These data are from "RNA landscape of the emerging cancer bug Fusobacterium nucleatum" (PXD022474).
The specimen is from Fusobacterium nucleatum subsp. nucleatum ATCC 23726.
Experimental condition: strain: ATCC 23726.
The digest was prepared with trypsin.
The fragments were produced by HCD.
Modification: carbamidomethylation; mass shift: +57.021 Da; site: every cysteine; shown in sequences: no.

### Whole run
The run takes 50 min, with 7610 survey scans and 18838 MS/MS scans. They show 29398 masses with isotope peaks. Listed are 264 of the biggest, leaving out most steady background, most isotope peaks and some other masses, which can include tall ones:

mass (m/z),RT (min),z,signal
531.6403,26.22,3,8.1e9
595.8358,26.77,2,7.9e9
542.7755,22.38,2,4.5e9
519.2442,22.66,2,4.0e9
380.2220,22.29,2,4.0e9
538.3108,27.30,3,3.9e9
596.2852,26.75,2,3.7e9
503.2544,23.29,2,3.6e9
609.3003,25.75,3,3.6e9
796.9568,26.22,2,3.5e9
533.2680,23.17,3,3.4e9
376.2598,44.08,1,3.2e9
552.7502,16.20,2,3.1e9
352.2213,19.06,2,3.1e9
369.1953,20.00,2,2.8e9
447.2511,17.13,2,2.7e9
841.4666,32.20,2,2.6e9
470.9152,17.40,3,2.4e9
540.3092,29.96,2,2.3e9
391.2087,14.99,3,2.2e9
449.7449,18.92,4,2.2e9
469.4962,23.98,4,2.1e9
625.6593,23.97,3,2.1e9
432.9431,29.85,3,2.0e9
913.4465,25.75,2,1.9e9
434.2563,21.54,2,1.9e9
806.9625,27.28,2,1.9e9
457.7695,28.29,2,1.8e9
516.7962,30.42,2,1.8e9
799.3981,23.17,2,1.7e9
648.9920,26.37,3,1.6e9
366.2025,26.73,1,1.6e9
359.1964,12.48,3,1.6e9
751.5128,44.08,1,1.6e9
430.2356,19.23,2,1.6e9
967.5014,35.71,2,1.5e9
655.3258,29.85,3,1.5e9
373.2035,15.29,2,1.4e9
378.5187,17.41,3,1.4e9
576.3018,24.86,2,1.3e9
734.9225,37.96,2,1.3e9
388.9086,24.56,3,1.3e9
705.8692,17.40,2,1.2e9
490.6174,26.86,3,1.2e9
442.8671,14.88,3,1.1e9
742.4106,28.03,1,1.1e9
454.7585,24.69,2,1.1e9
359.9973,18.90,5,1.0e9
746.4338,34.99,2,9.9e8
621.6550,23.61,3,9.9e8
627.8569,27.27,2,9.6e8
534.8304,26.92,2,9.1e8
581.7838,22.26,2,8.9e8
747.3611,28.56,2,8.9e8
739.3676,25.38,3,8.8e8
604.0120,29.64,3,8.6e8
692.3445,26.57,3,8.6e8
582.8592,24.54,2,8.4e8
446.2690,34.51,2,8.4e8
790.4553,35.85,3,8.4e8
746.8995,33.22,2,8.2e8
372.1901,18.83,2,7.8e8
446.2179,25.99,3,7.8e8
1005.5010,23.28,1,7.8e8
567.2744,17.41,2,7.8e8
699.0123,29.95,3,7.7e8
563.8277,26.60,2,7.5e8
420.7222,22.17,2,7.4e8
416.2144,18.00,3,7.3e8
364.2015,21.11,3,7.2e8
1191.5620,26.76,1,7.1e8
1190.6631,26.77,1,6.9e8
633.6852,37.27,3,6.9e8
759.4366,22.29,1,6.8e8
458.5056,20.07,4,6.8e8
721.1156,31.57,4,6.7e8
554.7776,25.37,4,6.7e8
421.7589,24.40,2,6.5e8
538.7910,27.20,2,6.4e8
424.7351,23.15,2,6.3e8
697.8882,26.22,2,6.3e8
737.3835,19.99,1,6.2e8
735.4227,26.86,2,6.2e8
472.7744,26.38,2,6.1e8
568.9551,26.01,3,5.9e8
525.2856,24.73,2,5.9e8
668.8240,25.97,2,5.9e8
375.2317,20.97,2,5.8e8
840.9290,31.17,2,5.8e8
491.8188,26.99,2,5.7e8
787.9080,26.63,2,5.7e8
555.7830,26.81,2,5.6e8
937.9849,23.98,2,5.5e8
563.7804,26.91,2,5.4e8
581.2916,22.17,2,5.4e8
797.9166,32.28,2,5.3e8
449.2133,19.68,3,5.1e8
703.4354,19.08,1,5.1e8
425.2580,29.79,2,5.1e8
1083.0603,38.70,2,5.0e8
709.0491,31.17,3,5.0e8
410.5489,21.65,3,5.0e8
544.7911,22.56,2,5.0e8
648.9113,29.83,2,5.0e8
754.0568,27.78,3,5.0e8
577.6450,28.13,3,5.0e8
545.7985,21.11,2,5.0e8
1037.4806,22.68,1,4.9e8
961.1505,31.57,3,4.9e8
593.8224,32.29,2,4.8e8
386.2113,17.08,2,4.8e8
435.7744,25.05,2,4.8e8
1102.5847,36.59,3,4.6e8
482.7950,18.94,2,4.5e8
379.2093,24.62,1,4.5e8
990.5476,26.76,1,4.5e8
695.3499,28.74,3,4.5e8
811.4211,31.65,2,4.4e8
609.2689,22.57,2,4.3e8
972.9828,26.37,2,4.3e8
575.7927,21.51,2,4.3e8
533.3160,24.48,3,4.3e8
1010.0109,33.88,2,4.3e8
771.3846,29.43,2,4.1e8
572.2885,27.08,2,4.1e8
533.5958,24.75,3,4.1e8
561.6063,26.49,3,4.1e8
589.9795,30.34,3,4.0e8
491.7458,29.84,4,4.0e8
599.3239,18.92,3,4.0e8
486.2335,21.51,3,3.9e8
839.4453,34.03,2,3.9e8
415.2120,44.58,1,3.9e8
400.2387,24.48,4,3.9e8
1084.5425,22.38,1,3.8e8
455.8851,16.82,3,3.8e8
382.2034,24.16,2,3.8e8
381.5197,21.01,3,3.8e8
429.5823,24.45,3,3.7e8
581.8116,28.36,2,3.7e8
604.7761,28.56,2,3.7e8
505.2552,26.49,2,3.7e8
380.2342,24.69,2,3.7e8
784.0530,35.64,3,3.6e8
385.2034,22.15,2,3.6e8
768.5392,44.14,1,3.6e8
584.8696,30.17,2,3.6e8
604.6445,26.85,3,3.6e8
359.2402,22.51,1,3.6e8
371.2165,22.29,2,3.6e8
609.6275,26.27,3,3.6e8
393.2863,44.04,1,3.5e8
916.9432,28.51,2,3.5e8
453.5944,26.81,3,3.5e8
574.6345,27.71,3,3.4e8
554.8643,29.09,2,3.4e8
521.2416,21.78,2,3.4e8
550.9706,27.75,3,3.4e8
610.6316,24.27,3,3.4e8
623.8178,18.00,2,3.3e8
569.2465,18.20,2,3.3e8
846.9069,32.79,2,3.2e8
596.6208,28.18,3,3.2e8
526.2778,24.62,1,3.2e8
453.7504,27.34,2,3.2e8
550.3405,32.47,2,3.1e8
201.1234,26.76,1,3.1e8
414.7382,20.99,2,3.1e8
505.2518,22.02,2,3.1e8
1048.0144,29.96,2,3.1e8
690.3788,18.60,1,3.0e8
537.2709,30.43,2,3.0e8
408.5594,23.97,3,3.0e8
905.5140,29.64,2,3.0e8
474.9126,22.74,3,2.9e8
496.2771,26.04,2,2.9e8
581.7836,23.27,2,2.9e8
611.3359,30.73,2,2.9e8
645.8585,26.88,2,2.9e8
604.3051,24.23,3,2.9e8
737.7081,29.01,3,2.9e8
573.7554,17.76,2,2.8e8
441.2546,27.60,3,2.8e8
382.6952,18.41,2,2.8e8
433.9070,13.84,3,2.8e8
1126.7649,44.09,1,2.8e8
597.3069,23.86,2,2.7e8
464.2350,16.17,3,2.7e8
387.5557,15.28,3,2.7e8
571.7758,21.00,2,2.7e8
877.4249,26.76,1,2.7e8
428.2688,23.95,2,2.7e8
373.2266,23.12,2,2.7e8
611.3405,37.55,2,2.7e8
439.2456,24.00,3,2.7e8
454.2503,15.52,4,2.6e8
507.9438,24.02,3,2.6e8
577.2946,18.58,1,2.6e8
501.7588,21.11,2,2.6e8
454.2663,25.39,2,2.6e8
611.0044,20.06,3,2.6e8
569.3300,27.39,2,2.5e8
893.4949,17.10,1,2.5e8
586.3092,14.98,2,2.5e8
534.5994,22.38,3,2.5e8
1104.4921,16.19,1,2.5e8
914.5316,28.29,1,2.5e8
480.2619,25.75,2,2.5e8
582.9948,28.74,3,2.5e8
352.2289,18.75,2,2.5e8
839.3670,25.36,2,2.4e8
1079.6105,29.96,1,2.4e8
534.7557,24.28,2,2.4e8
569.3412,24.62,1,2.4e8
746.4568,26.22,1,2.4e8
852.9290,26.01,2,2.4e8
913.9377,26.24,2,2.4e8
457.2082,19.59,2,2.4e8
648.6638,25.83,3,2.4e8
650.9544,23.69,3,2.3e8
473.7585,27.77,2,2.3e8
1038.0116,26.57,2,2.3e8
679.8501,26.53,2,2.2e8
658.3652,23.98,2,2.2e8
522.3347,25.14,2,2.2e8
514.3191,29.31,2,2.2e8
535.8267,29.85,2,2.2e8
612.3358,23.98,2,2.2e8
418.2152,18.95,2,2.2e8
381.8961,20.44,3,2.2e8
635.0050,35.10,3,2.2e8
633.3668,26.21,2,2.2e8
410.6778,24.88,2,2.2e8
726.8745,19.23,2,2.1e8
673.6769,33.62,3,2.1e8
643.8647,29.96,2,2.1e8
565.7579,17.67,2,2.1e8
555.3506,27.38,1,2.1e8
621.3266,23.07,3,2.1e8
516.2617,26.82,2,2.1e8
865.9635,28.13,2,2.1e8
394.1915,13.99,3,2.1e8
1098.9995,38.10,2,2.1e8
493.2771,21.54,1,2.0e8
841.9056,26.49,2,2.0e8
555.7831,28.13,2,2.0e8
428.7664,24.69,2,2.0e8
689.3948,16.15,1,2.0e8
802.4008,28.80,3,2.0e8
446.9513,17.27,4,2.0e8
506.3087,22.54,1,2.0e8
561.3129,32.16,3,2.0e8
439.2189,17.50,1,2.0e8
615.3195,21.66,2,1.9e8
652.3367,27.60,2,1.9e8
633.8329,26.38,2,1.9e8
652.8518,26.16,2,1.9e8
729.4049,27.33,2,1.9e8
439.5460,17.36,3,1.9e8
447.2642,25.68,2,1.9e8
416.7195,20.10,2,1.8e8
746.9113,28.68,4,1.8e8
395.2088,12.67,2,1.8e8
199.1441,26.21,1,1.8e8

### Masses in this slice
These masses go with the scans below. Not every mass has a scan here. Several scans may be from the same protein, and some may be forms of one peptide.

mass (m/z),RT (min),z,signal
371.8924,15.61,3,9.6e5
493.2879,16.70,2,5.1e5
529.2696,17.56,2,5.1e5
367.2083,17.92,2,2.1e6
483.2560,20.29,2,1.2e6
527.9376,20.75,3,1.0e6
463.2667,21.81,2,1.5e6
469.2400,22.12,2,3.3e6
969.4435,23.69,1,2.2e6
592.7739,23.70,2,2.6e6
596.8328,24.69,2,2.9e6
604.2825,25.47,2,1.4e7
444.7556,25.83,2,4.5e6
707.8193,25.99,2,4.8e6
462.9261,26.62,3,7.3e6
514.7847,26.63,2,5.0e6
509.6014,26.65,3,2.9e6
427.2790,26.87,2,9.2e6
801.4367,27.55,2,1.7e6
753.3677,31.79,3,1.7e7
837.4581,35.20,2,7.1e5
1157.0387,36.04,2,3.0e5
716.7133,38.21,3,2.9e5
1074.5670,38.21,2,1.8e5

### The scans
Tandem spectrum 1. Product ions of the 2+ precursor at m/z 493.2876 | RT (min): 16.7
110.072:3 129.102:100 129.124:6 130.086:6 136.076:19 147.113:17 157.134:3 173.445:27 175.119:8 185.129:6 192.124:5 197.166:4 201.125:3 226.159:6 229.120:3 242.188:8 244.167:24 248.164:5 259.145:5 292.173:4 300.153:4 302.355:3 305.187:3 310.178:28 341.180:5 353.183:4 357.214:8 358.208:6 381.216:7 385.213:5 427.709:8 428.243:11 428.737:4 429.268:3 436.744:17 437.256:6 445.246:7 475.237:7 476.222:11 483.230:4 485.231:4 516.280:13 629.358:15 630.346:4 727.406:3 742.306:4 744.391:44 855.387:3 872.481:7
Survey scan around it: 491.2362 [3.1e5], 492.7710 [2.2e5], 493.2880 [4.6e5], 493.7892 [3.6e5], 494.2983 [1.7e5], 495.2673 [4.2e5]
Explained peaks: y1+ +K (147.11), y2+ +P (244.17), y3+ +N (358.21), y4+ +S (445.25), y5+ +A (516.28), y6+ +I (629.36), y7+ +D (744.39), y8+ +K (872.48), y8++ (436.74), b2+ +IK (242.19), b3+ +D (357.21), y1-H2O+ (129.10), y1-NH3+ (130.09), y3-NH3+ (341.18)
Peptide matches:
1) IKDIASNPK - 0.99
From: ParB/Sulfiredoxin domain-containing protein (HMPREF0397_1791, D5RF06)

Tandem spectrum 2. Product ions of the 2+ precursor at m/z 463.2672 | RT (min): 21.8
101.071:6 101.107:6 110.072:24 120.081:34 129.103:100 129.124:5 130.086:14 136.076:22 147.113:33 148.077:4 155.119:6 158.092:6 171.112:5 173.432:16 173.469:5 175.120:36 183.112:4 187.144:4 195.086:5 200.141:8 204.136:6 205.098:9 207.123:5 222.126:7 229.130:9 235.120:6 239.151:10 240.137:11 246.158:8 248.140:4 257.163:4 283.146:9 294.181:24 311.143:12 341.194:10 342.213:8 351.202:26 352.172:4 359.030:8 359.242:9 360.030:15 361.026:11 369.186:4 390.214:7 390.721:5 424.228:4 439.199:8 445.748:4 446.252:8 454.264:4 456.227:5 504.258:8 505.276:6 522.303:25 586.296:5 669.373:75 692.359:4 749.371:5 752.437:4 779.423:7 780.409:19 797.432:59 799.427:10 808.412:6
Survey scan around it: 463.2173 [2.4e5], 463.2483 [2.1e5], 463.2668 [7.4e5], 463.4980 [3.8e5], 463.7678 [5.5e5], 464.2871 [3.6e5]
Explained peaks: y1+ +R (175.12), y2+ +A (246.16), y3+ +L (359.24), y4+ +Y (522.30), y5+ +F (669.37), y6+ +Q (797.43), b2+ +KQ (257.16), y1-NH3+ (158.09), y2-NH3+ (229.13), y3-NH3+ (342.21), y4-NH3+ (505.28), y6-NH3+ (780.41), b2-H2O+ (239.15), b2-NH3+ (240.14), a1+ (101.11), precursor-H2O++ (454.26), int FY-CO (283.15), int FY (311.14), int FYL (424.23), int QFY (439.20), immonium Q (101.07), immonium F (120.08), immonium Y (136.08)
Peptide matches:
1) KQFYLAR - 0.99
From: ParB/Sulfiredoxin domain-containing protein (HMPREF0397_1791, D5RF06)

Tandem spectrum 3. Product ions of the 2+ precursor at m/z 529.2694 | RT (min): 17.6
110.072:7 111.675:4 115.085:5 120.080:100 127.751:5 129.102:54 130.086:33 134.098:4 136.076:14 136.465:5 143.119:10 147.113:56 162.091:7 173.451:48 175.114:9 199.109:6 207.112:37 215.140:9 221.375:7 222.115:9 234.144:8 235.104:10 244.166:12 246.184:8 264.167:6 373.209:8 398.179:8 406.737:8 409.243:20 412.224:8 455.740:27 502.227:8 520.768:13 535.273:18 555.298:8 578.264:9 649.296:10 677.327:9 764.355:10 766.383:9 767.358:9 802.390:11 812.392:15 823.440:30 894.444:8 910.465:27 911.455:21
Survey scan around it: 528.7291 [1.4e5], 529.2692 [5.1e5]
Explained peaks: y1+ +K (147.11), y2+ +V (246.18), y3+ +Y (409.24), y7+ (823.44), y7++ (412.22), y8+ +S (910.47), y8++ (455.74), b2+ +FS (235.10), b6+ (649.30), y1-H2O+ (129.10), y1-NH3+ (130.09), a2+ (207.11), immonium F (120.08), immonium Y (136.08)
Peptide matches:
1) FSGNKDYVK - 0.95
From: Ser/Thr phosphatase family protein (sbcD, D5RFU6)

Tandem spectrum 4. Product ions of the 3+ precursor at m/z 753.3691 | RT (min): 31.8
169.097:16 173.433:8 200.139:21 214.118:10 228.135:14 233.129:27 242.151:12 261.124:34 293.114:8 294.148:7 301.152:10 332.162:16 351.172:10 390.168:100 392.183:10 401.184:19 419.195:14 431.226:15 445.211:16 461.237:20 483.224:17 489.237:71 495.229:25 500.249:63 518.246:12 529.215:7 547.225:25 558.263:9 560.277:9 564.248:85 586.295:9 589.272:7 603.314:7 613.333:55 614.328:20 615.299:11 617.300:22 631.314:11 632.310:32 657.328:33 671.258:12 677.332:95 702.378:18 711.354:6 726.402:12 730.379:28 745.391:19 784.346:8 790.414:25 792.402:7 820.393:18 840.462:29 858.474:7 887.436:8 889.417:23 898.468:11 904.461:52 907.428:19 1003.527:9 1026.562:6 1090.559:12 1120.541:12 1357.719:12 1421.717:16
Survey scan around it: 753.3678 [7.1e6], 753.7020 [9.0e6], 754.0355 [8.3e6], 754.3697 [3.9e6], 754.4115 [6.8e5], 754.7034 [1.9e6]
Explained peaks: none
Peptide matches: unassigned

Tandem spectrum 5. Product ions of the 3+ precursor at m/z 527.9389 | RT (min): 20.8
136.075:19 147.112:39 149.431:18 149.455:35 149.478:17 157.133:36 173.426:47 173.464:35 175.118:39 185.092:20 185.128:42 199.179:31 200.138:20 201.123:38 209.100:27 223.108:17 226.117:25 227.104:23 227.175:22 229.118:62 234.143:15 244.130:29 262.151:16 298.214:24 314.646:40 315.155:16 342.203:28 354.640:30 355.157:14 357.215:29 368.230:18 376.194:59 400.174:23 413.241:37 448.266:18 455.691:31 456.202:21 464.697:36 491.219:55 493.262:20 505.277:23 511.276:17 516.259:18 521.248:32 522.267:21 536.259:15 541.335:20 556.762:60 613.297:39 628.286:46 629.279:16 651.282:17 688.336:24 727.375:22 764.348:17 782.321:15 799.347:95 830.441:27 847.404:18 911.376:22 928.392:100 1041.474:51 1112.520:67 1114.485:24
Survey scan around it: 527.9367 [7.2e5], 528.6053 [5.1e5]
Explained peaks: y1+ +R (175.12), y2+ +S (262.15), y3+ +N (376.19), y4+ +D (491.22), y5+ +H (628.29), y5++ (314.65), y7+ +GN (799.35), y7++ (400.17), y8+ +E (928.39), y8++ (464.70), y9+ +I (1041.47), y9++ (521.25), y10+ +A (1112.52), y10++ (556.76), y11++ +I (613.30), b2+ +KD (244.13), b3+ +I (357.22), b5+ +IA (541.34), y7-NH3+ (782.32), y8-NH3+ (911.38), y8-H2O++ (455.69), b2-H2O+ (226.12), b2-NH3+ (227.10), precursor-NH3+++ (522.27), int IA-CO (157.13), int IA (185.13), int II-CO (199.18), int DI-CO (201.12), int II (227.18), int DI (229.12), int IIA (298.21), int DII (342.20), int DIIA (413.24)
Peptide matches:
1) KDIIAIEGNHDNSR - 0.50
2) KDLIAIEGNHDNSR - 0.50
From: Ser/Thr phosphatase family protein (sbcD, D5RFU6)

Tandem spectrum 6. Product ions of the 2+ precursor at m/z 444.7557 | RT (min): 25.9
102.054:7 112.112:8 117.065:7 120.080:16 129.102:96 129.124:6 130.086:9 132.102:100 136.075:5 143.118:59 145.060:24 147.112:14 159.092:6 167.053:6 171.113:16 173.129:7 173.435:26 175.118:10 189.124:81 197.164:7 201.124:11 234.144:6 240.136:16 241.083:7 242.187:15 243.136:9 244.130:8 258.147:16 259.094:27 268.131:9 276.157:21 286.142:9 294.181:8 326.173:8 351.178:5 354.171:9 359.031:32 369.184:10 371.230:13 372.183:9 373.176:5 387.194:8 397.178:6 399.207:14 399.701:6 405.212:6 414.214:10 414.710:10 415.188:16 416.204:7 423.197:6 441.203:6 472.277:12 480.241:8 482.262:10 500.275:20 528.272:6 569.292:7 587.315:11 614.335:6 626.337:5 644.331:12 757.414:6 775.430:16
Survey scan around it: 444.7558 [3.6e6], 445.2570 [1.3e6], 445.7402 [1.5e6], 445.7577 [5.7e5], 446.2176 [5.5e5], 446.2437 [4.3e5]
Explained peaks: y1+ +L (132.10), y2+ +G (189.12), y3+ +S (276.16), y7+ (775.43), b2+ +IK (242.19), b3+ +E (371.23), b4+ +E (500.28), b7+ +ISG (757.41), y2-H2O+ (171.11), y3-H2O+ (258.15), b4-H2O+ (482.26), a4+ (472.28), immonium E (102.05)
Peptide matches:
1) IKEEISGL - 0.99
From: ParB/Sulfiredoxin domain-containing protein (HMPREF0397_1791, D5RF06)

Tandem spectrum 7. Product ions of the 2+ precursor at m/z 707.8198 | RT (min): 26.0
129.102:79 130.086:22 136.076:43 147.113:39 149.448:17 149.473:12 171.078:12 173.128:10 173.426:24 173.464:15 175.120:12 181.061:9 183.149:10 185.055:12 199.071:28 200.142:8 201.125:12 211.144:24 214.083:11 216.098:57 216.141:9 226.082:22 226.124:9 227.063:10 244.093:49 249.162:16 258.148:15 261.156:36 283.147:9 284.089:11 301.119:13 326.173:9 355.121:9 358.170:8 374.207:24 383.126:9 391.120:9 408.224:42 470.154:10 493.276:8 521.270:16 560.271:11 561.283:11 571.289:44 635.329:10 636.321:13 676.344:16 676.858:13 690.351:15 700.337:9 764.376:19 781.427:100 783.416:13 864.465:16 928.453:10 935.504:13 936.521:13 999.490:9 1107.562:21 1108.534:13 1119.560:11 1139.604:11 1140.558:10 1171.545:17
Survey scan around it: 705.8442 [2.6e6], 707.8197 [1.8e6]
Explained peaks: y1+ +K (147.11), y2+ +N (261.16), y3+ +F (408.22), y4+ +Y (571.29), y6+ +PL (781.43), y7+ +M(ox) (928.45), y8+ +A (999.49), y10+ +GD (1171.55), b2+ +NE (244.09), b3+ +G (301.12), y1-H2O+ (129.10), y1-NH3+ (130.09), y7-CH4SO+ (864.47), y8-CH4SO+ (935.50), b2-H2O+ (226.08), b2-NH3+ (227.06), b3-NH3+ (284.09), b5-NH3+ (470.15), a2+ (216.10), int PL-CO (183.15), int PL (211.14), int PLY (374.21), immonium Y (136.08)
Peptide matches:
1) NEGDAM(ox)PLYFNK - 0.99
From: Peptidase S8/S53 domain-containing protein (HMPREF0397_0469, D5RB84)

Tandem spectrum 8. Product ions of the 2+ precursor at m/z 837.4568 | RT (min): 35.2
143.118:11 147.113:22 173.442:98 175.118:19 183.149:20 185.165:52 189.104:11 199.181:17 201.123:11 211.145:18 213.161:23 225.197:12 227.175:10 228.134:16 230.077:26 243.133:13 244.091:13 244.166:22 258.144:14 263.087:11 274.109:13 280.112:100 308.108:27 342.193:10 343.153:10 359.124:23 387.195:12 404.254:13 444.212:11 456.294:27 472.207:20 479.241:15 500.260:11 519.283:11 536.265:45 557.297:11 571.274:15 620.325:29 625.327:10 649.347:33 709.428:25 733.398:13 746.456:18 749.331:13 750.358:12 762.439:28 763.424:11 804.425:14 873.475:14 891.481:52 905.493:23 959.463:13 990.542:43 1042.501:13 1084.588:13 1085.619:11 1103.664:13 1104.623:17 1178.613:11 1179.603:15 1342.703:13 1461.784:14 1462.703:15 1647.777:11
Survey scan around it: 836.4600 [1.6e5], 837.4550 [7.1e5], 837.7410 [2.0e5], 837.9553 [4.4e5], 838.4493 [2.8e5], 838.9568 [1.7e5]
Explained peaks: y1+ +K (147.11), y5+ (479.24), y6+ +G (536.27), y7+ +L (649.35), y8+ +L (762.44), y9+ +E (891.48), y10+ +V (990.54), b2+ +LV (213.16), b5+ +NDE (571.27), y9-H2O+ (873.48), y11-H2O+ (1085.62), b11-NH3+ (1178.61), a2+ (185.17), int LGG (228.13), int NDEL (472.21)
Peptide matches:
1) LVNDELVELLGGTSSK - 0.90
From: Signal recognition particle protein (ffh, D5RDD1)

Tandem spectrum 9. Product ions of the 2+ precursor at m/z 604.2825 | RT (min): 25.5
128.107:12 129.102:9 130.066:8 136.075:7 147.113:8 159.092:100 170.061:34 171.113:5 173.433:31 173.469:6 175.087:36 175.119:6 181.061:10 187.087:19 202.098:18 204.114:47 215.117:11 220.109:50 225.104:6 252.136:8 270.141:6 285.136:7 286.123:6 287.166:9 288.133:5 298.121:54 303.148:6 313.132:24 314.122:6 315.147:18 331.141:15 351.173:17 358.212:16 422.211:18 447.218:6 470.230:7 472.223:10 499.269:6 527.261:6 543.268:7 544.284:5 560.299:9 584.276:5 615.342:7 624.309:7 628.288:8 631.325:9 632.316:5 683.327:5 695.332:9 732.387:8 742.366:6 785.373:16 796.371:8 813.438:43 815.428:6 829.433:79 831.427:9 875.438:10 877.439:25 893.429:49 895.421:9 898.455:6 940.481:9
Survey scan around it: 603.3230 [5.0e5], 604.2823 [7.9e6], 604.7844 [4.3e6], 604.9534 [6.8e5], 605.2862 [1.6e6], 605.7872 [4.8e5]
Explained peaks: none
Peptide matches: no peptide assigned

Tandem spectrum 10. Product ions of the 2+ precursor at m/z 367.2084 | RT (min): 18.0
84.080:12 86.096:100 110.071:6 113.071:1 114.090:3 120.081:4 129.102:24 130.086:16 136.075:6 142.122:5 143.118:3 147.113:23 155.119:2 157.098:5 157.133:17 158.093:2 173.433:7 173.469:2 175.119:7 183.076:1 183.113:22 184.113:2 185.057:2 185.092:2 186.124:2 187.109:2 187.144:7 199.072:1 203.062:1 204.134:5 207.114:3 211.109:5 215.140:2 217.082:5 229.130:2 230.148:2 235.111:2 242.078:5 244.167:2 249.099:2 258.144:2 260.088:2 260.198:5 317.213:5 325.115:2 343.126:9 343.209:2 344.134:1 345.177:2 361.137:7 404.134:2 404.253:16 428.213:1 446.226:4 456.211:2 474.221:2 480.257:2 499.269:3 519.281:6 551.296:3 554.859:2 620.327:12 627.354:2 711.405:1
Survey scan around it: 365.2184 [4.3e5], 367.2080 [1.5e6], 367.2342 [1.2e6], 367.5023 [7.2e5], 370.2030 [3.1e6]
Explained peaks: y1+ +K (147.11), y2+ +I (260.20), y4+ +SG (404.25), y5+ +D (519.28), y6+ +T (620.33), b2+ +IT (215.14), b5+ +DSG (474.22), y1-H2O+ (129.10), y1-NH3+ (130.09), b5-H2O+ (456.21), a2+ (187.14), a5+ (446.23), int TD-H2O (199.07), int TD (217.08), int DSG-H2O (242.08), int SGI (258.14), int DSG (260.09), int TDSG (361.14), immonium K-NH3 (84.08), immonium L/I (86.10)
Peptide matches:
1) ITDSGIK - 0.50
2) ITDSGLK - 0.50
From: Peptidase S8/S53 domain-containing protein (HMPREF0397_0469, D5RB84)

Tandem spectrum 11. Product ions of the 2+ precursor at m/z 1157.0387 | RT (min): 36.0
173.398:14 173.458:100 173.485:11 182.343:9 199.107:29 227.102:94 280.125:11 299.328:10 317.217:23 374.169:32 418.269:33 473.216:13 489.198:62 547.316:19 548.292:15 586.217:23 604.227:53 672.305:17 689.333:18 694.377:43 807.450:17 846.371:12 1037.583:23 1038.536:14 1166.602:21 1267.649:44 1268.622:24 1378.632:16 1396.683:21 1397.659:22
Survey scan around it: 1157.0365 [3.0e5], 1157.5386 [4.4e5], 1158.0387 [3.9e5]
Explained peaks: y3+ +GIK (317.22), y4+ +T (418.27), y5+ +E (547.32), y6+ +F (694.38), y7+ +I (807.45), y10+ +ETE (1166.60), y11+ +T (1267.65), y12+ +E (1396.68), b3-H2O+ (280.13), int PEFD (489.20), int PEFDD (604.23)
Peptide matches:
1) EAPEFDDLETETEIFETGIK - 0.90
From: ATP synthase subunit beta (atpD, Q8RGE2)

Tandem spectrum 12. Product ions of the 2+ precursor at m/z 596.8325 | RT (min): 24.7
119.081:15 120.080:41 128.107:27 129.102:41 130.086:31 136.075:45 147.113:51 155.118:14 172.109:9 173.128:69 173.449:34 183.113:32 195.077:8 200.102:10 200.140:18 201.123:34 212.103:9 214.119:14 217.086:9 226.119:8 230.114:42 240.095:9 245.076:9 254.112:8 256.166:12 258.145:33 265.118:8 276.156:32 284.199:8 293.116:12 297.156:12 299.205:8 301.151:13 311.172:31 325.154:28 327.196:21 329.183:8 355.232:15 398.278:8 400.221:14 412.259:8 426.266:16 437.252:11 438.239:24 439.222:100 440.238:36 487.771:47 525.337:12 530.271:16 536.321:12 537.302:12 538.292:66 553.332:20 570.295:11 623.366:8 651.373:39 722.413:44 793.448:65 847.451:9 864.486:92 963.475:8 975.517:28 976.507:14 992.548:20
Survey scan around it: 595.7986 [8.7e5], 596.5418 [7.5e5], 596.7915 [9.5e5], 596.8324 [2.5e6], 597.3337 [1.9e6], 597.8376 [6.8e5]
Explained peaks: y1+ +K (147.11), y2+ +E (276.16), y3+ +Y (439.22), y4+ +V (538.29), y5+ +L (651.37), y6+ +A (722.41), y7+ +A (793.45), y8+ +A (864.49), y9+ +Q (992.55), b2+ +VT (201.12), b3+ +Q (329.18), b4+ +A (400.22), y1-H2O+ (129.10), y1-NH3+ (130.09), y2-H2O+ (258.15), y8-NH3+ (847.45), y9-NH3+ (975.52), y9-H2O++ (487.77), b2-H2O+ (183.11), b3-H2O+ (311.17), a2+ (173.13), int TQ-H2O (212.10), int AAA (214.12), int TQ (230.11), int AAL (256.17), int YE-CO (265.12), int ALV (284.20), int YE (293.12), int TQA (301.15), immonium Y (136.08)
Peptide matches:
1) VTQAAALVYEK - 0.99
From: Peptidase S8/S53 domain-containing protein (HMPREF0397_0469, D5RB84)

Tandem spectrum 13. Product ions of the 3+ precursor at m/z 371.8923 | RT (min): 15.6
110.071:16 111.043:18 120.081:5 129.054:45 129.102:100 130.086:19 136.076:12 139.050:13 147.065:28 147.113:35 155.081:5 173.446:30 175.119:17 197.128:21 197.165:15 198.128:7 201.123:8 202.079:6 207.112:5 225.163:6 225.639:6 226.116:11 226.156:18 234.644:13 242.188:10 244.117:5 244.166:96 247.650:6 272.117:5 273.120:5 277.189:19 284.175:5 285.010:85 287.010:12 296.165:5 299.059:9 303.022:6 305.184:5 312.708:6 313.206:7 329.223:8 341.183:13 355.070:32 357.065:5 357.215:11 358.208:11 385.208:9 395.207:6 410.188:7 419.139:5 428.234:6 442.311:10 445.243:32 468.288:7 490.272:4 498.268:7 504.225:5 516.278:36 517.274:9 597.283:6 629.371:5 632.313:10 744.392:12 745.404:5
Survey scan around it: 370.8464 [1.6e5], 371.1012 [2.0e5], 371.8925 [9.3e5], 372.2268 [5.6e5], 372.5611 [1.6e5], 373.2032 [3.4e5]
Compared with scan 1, the neutral mass is about 128.09 Da heavier. Recurring here: scan 1's y1+, y2+, y3+, y4+, y5+, y6+ and y7+.
Explained peaks: y1+ +K (147.11), y2+ +P (244.17), y3+ +N (358.21), y4+ +S (445.24), y5+ +A (516.28), y6+ +I (629.37), y7+ +D (744.39), b2+ +KI (242.19), y1-H2O+ (129.10), y1-NH3+ (130.09), y2-H2O+ (226.16), y3-NH3+ (341.18), y5-H2O+ (498.27), y8-NH3++ (428.23), b2-NH3+ (225.16), b4-NH3+ (468.29), b4-NH3++ (234.64), int ASN (273.12), int IKD (357.22)
Peptide matches:
1) KIKDIASNPK - 0.99
From: ParB/Sulfiredoxin domain-containing protein (HMPREF0397_1791, D5RF06)

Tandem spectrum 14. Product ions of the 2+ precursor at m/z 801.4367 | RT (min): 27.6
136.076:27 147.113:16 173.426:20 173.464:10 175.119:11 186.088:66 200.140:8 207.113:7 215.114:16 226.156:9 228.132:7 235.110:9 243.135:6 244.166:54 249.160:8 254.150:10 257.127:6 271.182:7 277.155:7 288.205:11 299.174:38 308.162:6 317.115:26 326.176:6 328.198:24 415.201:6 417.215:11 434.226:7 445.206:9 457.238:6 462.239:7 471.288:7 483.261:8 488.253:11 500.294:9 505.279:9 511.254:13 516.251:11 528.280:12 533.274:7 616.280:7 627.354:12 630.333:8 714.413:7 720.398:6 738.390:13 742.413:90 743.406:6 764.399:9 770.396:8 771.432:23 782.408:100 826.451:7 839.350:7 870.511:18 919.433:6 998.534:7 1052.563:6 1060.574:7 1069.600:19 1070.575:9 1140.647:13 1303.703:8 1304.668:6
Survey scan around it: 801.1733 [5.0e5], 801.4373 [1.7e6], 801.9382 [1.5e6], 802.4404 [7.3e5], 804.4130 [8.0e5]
Explained peaks: y1+ +K (147.11), y2+ +P (244.17), y4+ +NI (471.29), y7+ +SGV (714.41), y8+ +G (771.43), y9+ +V (870.51), y11+ +AQ (1069.60), y12+ +A (1140.65), y13+ +Y (1303.70), b2+ +AN (186.09), b3+ +L (299.17), b4+ +Y (462.24), b5+ +A (533.27), y2-H2O+ (226.16), y11-NH3+ (1052.56), b4-NH3+ (445.21), b5-NH3+ (516.25), a5+ (505.28), immonium Y (136.08)
Peptide matches:
1) ANLYAAQVGSGVNIPK - 0.99
From: Peptidase S8/S53 domain-containing protein (HMPREF0397_0469, D5RB84)

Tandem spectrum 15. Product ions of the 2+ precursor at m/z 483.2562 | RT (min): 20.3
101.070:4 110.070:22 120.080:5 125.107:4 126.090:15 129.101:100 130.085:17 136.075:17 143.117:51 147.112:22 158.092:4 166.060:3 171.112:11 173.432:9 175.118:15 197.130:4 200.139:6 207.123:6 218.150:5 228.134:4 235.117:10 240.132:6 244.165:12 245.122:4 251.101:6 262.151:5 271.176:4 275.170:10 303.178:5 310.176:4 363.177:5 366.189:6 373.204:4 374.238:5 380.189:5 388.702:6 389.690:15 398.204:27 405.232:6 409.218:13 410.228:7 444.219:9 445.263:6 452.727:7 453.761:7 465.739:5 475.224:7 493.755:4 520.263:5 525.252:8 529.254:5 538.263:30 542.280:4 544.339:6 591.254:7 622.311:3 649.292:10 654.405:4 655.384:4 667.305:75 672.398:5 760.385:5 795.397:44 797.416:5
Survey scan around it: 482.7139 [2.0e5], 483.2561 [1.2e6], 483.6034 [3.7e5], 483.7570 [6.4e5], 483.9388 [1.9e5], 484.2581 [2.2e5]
Explained peaks: y1+ +R (175.12), y2+ +S (262.15), y3+ +F (409.22), y4+ +E (538.26), y5+ +E (667.31), y6+ +K (795.40), y6++ (398.20), b2+ +GI (171.11), y1-NH3+ (158.09), y2-NH3+ (245.12), y5-H2O+ (649.29), y6-NH3++ (389.69), a2+ (143.12), immonium F (120.08)
Peptide matches:
1) GIKEEFSR - 0.99
From: ParB/Sulfiredoxin domain-containing protein (HMPREF0397_1791, D5RF06)

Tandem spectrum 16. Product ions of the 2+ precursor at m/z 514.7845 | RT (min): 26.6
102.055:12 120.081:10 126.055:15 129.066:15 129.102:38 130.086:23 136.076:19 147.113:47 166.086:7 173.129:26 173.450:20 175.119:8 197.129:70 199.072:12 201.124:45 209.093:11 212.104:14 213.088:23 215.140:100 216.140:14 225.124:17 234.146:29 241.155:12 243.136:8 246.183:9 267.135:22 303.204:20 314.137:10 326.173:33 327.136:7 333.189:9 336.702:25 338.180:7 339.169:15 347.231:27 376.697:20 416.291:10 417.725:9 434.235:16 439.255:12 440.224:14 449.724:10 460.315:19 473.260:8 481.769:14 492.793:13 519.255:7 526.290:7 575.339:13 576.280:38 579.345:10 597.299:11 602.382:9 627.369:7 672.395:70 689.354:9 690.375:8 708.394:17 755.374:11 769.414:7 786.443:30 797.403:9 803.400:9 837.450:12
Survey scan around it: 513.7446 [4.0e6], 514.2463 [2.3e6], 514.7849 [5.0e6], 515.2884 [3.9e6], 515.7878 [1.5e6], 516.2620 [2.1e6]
Explained peaks: y1+ +K (147.11), y2+ +S (234.15), y3+ +L (347.23), y4+ +I (460.32), y5+ +D (575.34), y6+ +P (672.40), y6++ (336.70), y7+ +N (786.44), b2+ +EI (243.14), y1-H2O+ (129.10), y1-NH3+ (130.09), y7-NH3+ (769.41), b2-H2O+ (225.12), b3-H2O+ (339.17), a1+ (102.06), a2+ (215.14), int PDI (326.17), int PDIL (439.26), int PDILS (526.29)
Peptide matches:
1) EINPDILSK - 0.99
From: Ser/Thr phosphatase family protein (sbcD, D5RFU6)

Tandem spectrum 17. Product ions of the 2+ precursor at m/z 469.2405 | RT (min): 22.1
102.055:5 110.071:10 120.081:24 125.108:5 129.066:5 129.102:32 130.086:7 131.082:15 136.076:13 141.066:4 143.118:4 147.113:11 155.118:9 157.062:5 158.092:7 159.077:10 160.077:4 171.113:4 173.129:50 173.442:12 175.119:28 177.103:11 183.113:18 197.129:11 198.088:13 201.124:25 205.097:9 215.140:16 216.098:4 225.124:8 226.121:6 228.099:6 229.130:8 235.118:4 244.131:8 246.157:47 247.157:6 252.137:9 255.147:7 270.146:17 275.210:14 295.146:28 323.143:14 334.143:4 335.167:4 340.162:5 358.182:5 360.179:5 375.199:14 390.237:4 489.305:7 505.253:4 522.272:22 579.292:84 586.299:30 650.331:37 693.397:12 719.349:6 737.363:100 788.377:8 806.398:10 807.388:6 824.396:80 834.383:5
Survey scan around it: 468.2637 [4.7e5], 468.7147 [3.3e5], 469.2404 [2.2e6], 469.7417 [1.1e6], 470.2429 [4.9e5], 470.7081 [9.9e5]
Explained peaks: y1+ +R (175.12), y2+ +A (246.16), y3+ +E (375.20), y4+ +F (522.27), y5+ +G (579.29), y6+ +A (650.33), y7+ +S (737.36), y8+ +S (824.40), b2+ +LS (201.12), y1-NH3+ (158.09), y2-NH3+ (229.13), y7-H2O+ (719.35), y7-H2O++ (360.18), b2-H2O+ (183.11), b3-H2O+ (270.15), a2+ (173.13), int AG (129.07), int SA-CO (131.08), int SA-H2O (141.07), int SA (159.08), int GF-CO (177.10), int SAG-H2O (198.09), int GF (205.10), int SAG (216.10), int GFE (334.14), immonium E (102.06), immonium F (120.08)
Peptide matches:
1) LSSAGFEAR - 0.99
From: Peptidase S8/S53 domain-containing protein (HMPREF0397_0469, D5RB84)

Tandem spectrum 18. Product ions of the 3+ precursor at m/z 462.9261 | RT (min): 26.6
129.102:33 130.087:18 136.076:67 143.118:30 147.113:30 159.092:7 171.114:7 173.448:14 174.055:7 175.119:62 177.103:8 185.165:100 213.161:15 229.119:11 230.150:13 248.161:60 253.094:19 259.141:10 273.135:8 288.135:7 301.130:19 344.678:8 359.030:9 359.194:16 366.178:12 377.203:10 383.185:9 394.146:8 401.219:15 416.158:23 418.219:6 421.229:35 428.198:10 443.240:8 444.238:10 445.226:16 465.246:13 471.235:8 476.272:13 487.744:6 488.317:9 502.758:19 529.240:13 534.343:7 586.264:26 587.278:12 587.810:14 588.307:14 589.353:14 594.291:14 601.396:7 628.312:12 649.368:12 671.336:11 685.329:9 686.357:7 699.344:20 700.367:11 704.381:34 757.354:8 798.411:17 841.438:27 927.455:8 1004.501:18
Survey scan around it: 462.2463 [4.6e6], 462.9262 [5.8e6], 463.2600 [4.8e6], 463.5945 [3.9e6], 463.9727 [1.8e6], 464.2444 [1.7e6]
Explained peaks: y1+ +K (147.11), y2+ +T (248.16), y3+ +E (377.20), y4+ +V (476.27), y5+ +I (589.35), y6+ +D (704.38), y7+ +H (841.44), y7++ (421.23), y8+ +Y (1004.50), y8++ (502.76), y10++ +GI (587.81), b2+ +LV (213.16), b7+ (798.41), y1-H2O+ (129.10), y1-NH3+ (130.09), y2-H2O+ (230.15), y3-H2O+ (359.19), a2+ (185.17), int GI-CO (143.12), int GI (171.11), int DI (229.12), int HD (253.09), int YH-CO (273.14), int YH (301.13), int HDI (366.18), int YHD (416.16), int HDIV (465.25), int GIYH (471.24), int IYHD (529.24), immonium Y (136.08), y10++ M+1 (588.31)
Peptide matches:
1) LVGIYHDIVETK - 0.99
From: ParB/Sulfiredoxin domain-containing protein (HMPREF0397_1791, D5RF06)

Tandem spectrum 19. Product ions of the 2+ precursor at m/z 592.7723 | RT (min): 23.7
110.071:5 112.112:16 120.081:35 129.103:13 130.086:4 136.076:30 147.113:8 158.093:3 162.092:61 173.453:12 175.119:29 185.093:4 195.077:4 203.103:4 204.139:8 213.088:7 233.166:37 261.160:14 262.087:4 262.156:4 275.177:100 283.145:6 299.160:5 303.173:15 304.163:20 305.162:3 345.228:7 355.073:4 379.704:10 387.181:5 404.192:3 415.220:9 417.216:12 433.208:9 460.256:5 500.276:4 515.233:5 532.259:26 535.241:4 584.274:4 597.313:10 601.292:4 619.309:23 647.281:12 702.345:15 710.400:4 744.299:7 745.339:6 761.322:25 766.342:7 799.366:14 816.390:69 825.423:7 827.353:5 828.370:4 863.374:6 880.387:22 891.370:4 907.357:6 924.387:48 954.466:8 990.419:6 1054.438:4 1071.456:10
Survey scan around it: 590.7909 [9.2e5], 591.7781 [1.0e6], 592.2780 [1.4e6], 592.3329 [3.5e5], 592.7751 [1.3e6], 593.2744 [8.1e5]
Explained peaks: y1+ +R (175.12), y3+ +ND (404.19), y5+ +DQ (647.28), y6+ +N (761.32), y7+ +Y (924.39), y8+ +F (1071.46), b2+ +LF (261.16), y1-NH3+ (158.09), y6-NH3+ (744.30), y7-NH3+ (907.36), y8-NH3+ (1054.44), a2+ (233.17), immonium F (120.08), immonium Y (136.08)
Peptide matches:
1) LFYNDQNDR - 0.99
From: ParB/Sulfiredoxin domain-containing protein (HMPREF0397_1791, D5RF06)

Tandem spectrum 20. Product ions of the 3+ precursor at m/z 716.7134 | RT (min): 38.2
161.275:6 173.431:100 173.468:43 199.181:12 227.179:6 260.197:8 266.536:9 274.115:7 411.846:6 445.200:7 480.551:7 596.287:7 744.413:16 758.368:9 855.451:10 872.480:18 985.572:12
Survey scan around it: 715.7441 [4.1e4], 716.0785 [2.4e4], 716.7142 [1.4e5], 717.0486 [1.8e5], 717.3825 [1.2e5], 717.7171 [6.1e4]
Explained peaks: y2+ +LK (260.20), y6+ (744.41), y7+ +Q (872.48), y8+ +L (985.57), b2+ +IL (227.18), b6+ (758.37), y7-NH3+ (855.45), a2+ (199.18)
Peptide matches:
1) ILEESWLEYLQEQNILK - 0.90
From: Ser/Thr phosphatase family protein (sbcD, D5RFU6)

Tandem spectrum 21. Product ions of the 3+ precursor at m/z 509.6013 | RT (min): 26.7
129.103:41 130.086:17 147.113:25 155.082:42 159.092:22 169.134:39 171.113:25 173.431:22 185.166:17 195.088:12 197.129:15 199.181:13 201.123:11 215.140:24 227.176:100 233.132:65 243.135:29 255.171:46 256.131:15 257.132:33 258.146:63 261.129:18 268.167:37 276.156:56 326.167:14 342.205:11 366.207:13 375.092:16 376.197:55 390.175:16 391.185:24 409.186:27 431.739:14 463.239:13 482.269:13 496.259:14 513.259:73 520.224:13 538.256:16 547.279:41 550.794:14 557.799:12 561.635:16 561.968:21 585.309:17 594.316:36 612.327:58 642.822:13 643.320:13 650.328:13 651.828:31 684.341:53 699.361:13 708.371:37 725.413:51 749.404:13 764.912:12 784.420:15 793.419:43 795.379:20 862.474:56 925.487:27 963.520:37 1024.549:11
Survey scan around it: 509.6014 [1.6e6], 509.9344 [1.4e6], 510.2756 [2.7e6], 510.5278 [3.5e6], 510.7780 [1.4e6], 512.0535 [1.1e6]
Explained peaks: y1+ +K (147.11), y2+ +E (276.16), y3+ +D (391.19), y5+ +GV (547.28), y6+ +H (684.34), y8+ +LQ (925.49), y8++ (463.24), y9+ +V (1024.55), b2+ +M(ox)L (261.13), b3+ +E (390.18), y1-H2O+ (129.10), y1-NH3+ (130.09), y2-H2O+ (258.15), y7-NH3+ (795.38), b2-CH4SO+ (197.13), b8-NH3+ (963.52), a2+ (233.13), int ELV (342.21), int HGVD (409.19)
Peptide matches:
1) M(ox)LELVLQHGVDEK - 0.99
From: ParB/Sulfiredoxin domain-containing protein (HMPREF0397_1791, D5RF06)

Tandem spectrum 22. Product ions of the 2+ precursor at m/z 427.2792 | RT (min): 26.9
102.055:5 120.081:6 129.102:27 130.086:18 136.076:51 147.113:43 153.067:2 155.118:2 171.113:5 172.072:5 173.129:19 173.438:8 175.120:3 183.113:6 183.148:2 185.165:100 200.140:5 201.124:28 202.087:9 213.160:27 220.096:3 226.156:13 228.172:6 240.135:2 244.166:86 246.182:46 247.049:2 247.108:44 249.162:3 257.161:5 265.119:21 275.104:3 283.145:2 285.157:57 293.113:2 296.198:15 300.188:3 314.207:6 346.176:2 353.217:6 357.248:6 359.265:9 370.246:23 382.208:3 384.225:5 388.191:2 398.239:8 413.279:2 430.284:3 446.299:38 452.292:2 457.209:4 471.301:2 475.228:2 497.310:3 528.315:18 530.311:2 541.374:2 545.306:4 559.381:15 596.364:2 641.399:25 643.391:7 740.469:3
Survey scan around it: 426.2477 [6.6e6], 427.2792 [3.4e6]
Explained peaks: y1+ +K (147.11), y2+ +P (244.17), y3+ +I (357.25), y5+ +GN (528.32), y6+ +I (641.40), y7+ +V (740.47), b2+ +LV (213.16), b5+ +IGN (497.31), y1-H2O+ (129.10), y1-NH3+ (130.09), y2-H2O+ (226.16), a2+ (185.17), int IGN (285.16), int GNIP (382.21), int VIGN (384.23), int IGNI (398.24)
Peptide matches:
1) LVIGNIPK - 0.99
From: ParB/Sulfiredoxin domain-containing protein (HMPREF0397_1791, D5RF06)

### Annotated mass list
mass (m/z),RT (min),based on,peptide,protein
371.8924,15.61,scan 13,KIKDIASNPK,ParB/Sulfiredoxin domain-containing protein (D5RF06)
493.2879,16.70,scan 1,IKDIASNPK,ParB/Sulfiredoxin domain-containing protein (D5RF06)
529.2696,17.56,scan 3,FSGNKDYVK,sbcD
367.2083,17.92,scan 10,ITDSGIK (I or L uncertain),Peptidase S8/S53 domain-containing protein (D5RB84)
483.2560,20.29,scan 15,GIKEEFSR,ParB/Sulfiredoxin domain-containing protein (D5RF06)
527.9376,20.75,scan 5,KDIIAIEGNHDNSR (I or L uncertain),sbcD
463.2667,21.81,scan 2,KQFYLAR,ParB/Sulfiredoxin domain-containing protein (D5RF06)
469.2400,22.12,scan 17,LSSAGFEAR,Peptidase S8/S53 domain-containing protein (D5RB84)
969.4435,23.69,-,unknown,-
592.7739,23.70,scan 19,LFYNDQNDR,ParB/Sulfiredoxin domain-containing protein (D5RF06)
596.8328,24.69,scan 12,VTQAAALVYEK,Peptidase S8/S53 domain-containing protein (D5RB84)
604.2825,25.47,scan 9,unknown,-
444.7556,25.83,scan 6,IKEEISGL,ParB/Sulfiredoxin domain-containing protein (D5RF06)
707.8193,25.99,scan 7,NEGDAM(ox)PLYFNK,Peptidase S8/S53 domain-containing protein (D5RB84)
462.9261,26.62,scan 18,LVGIYHDIVETK,ParB/Sulfiredoxin domain-containing protein (D5RF06)
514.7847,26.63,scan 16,EINPDILSK,sbcD
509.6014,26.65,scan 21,M(ox)LELVLQHGVDEK,ParB/Sulfiredoxin domain-containing protein (D5RF06)
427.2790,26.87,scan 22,LVIGNIPK,ParB/Sulfiredoxin domain-containing protein (D5RF06)
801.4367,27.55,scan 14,ANLYAAQVGSGVNIPK,Peptidase S8/S53 domain-containing protein (D5RB84)
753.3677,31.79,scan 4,unknown,-
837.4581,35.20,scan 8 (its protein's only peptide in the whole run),LVNDELVELLGGTSSK,ffh (rests on one peptide)
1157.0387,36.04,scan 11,EAPEFDDLETETEIFETGIK,atpD
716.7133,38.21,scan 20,ILEESWLEYLQEQNILK,sbcD
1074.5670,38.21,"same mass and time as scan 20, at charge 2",ILEESWLEYLQEQNILK,sbcD

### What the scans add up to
- Scans 1, 2, 6, 13, 15, 18, 19, 21 and 22: 9 peptides of ParB/Sulfiredoxin domain-containing protein (HMPREF0397_1791, D5RF06). These scans cover residues 22-29, 41-49, 155-167, 176-187, 226-232, 281-290, 329-336 and 398-405 of its 405 residues.
- Scans 3, 5, 16 and 20: 4 peptides of Ser/Thr phosphatase family protein (sbcD, D5RFU6). These scans cover residues 15-23, 59-67 and 81-111 of its 388 residues.
- Scans 7, 10, 12, 14 and 17: 5 peptides of Peptidase S8/S53 domain-containing protein (HMPREF0397_0469, D5RB84). These scans cover residues 110-125, 299-310, 393-401, 431-441 and 606-612 of its 700 residues.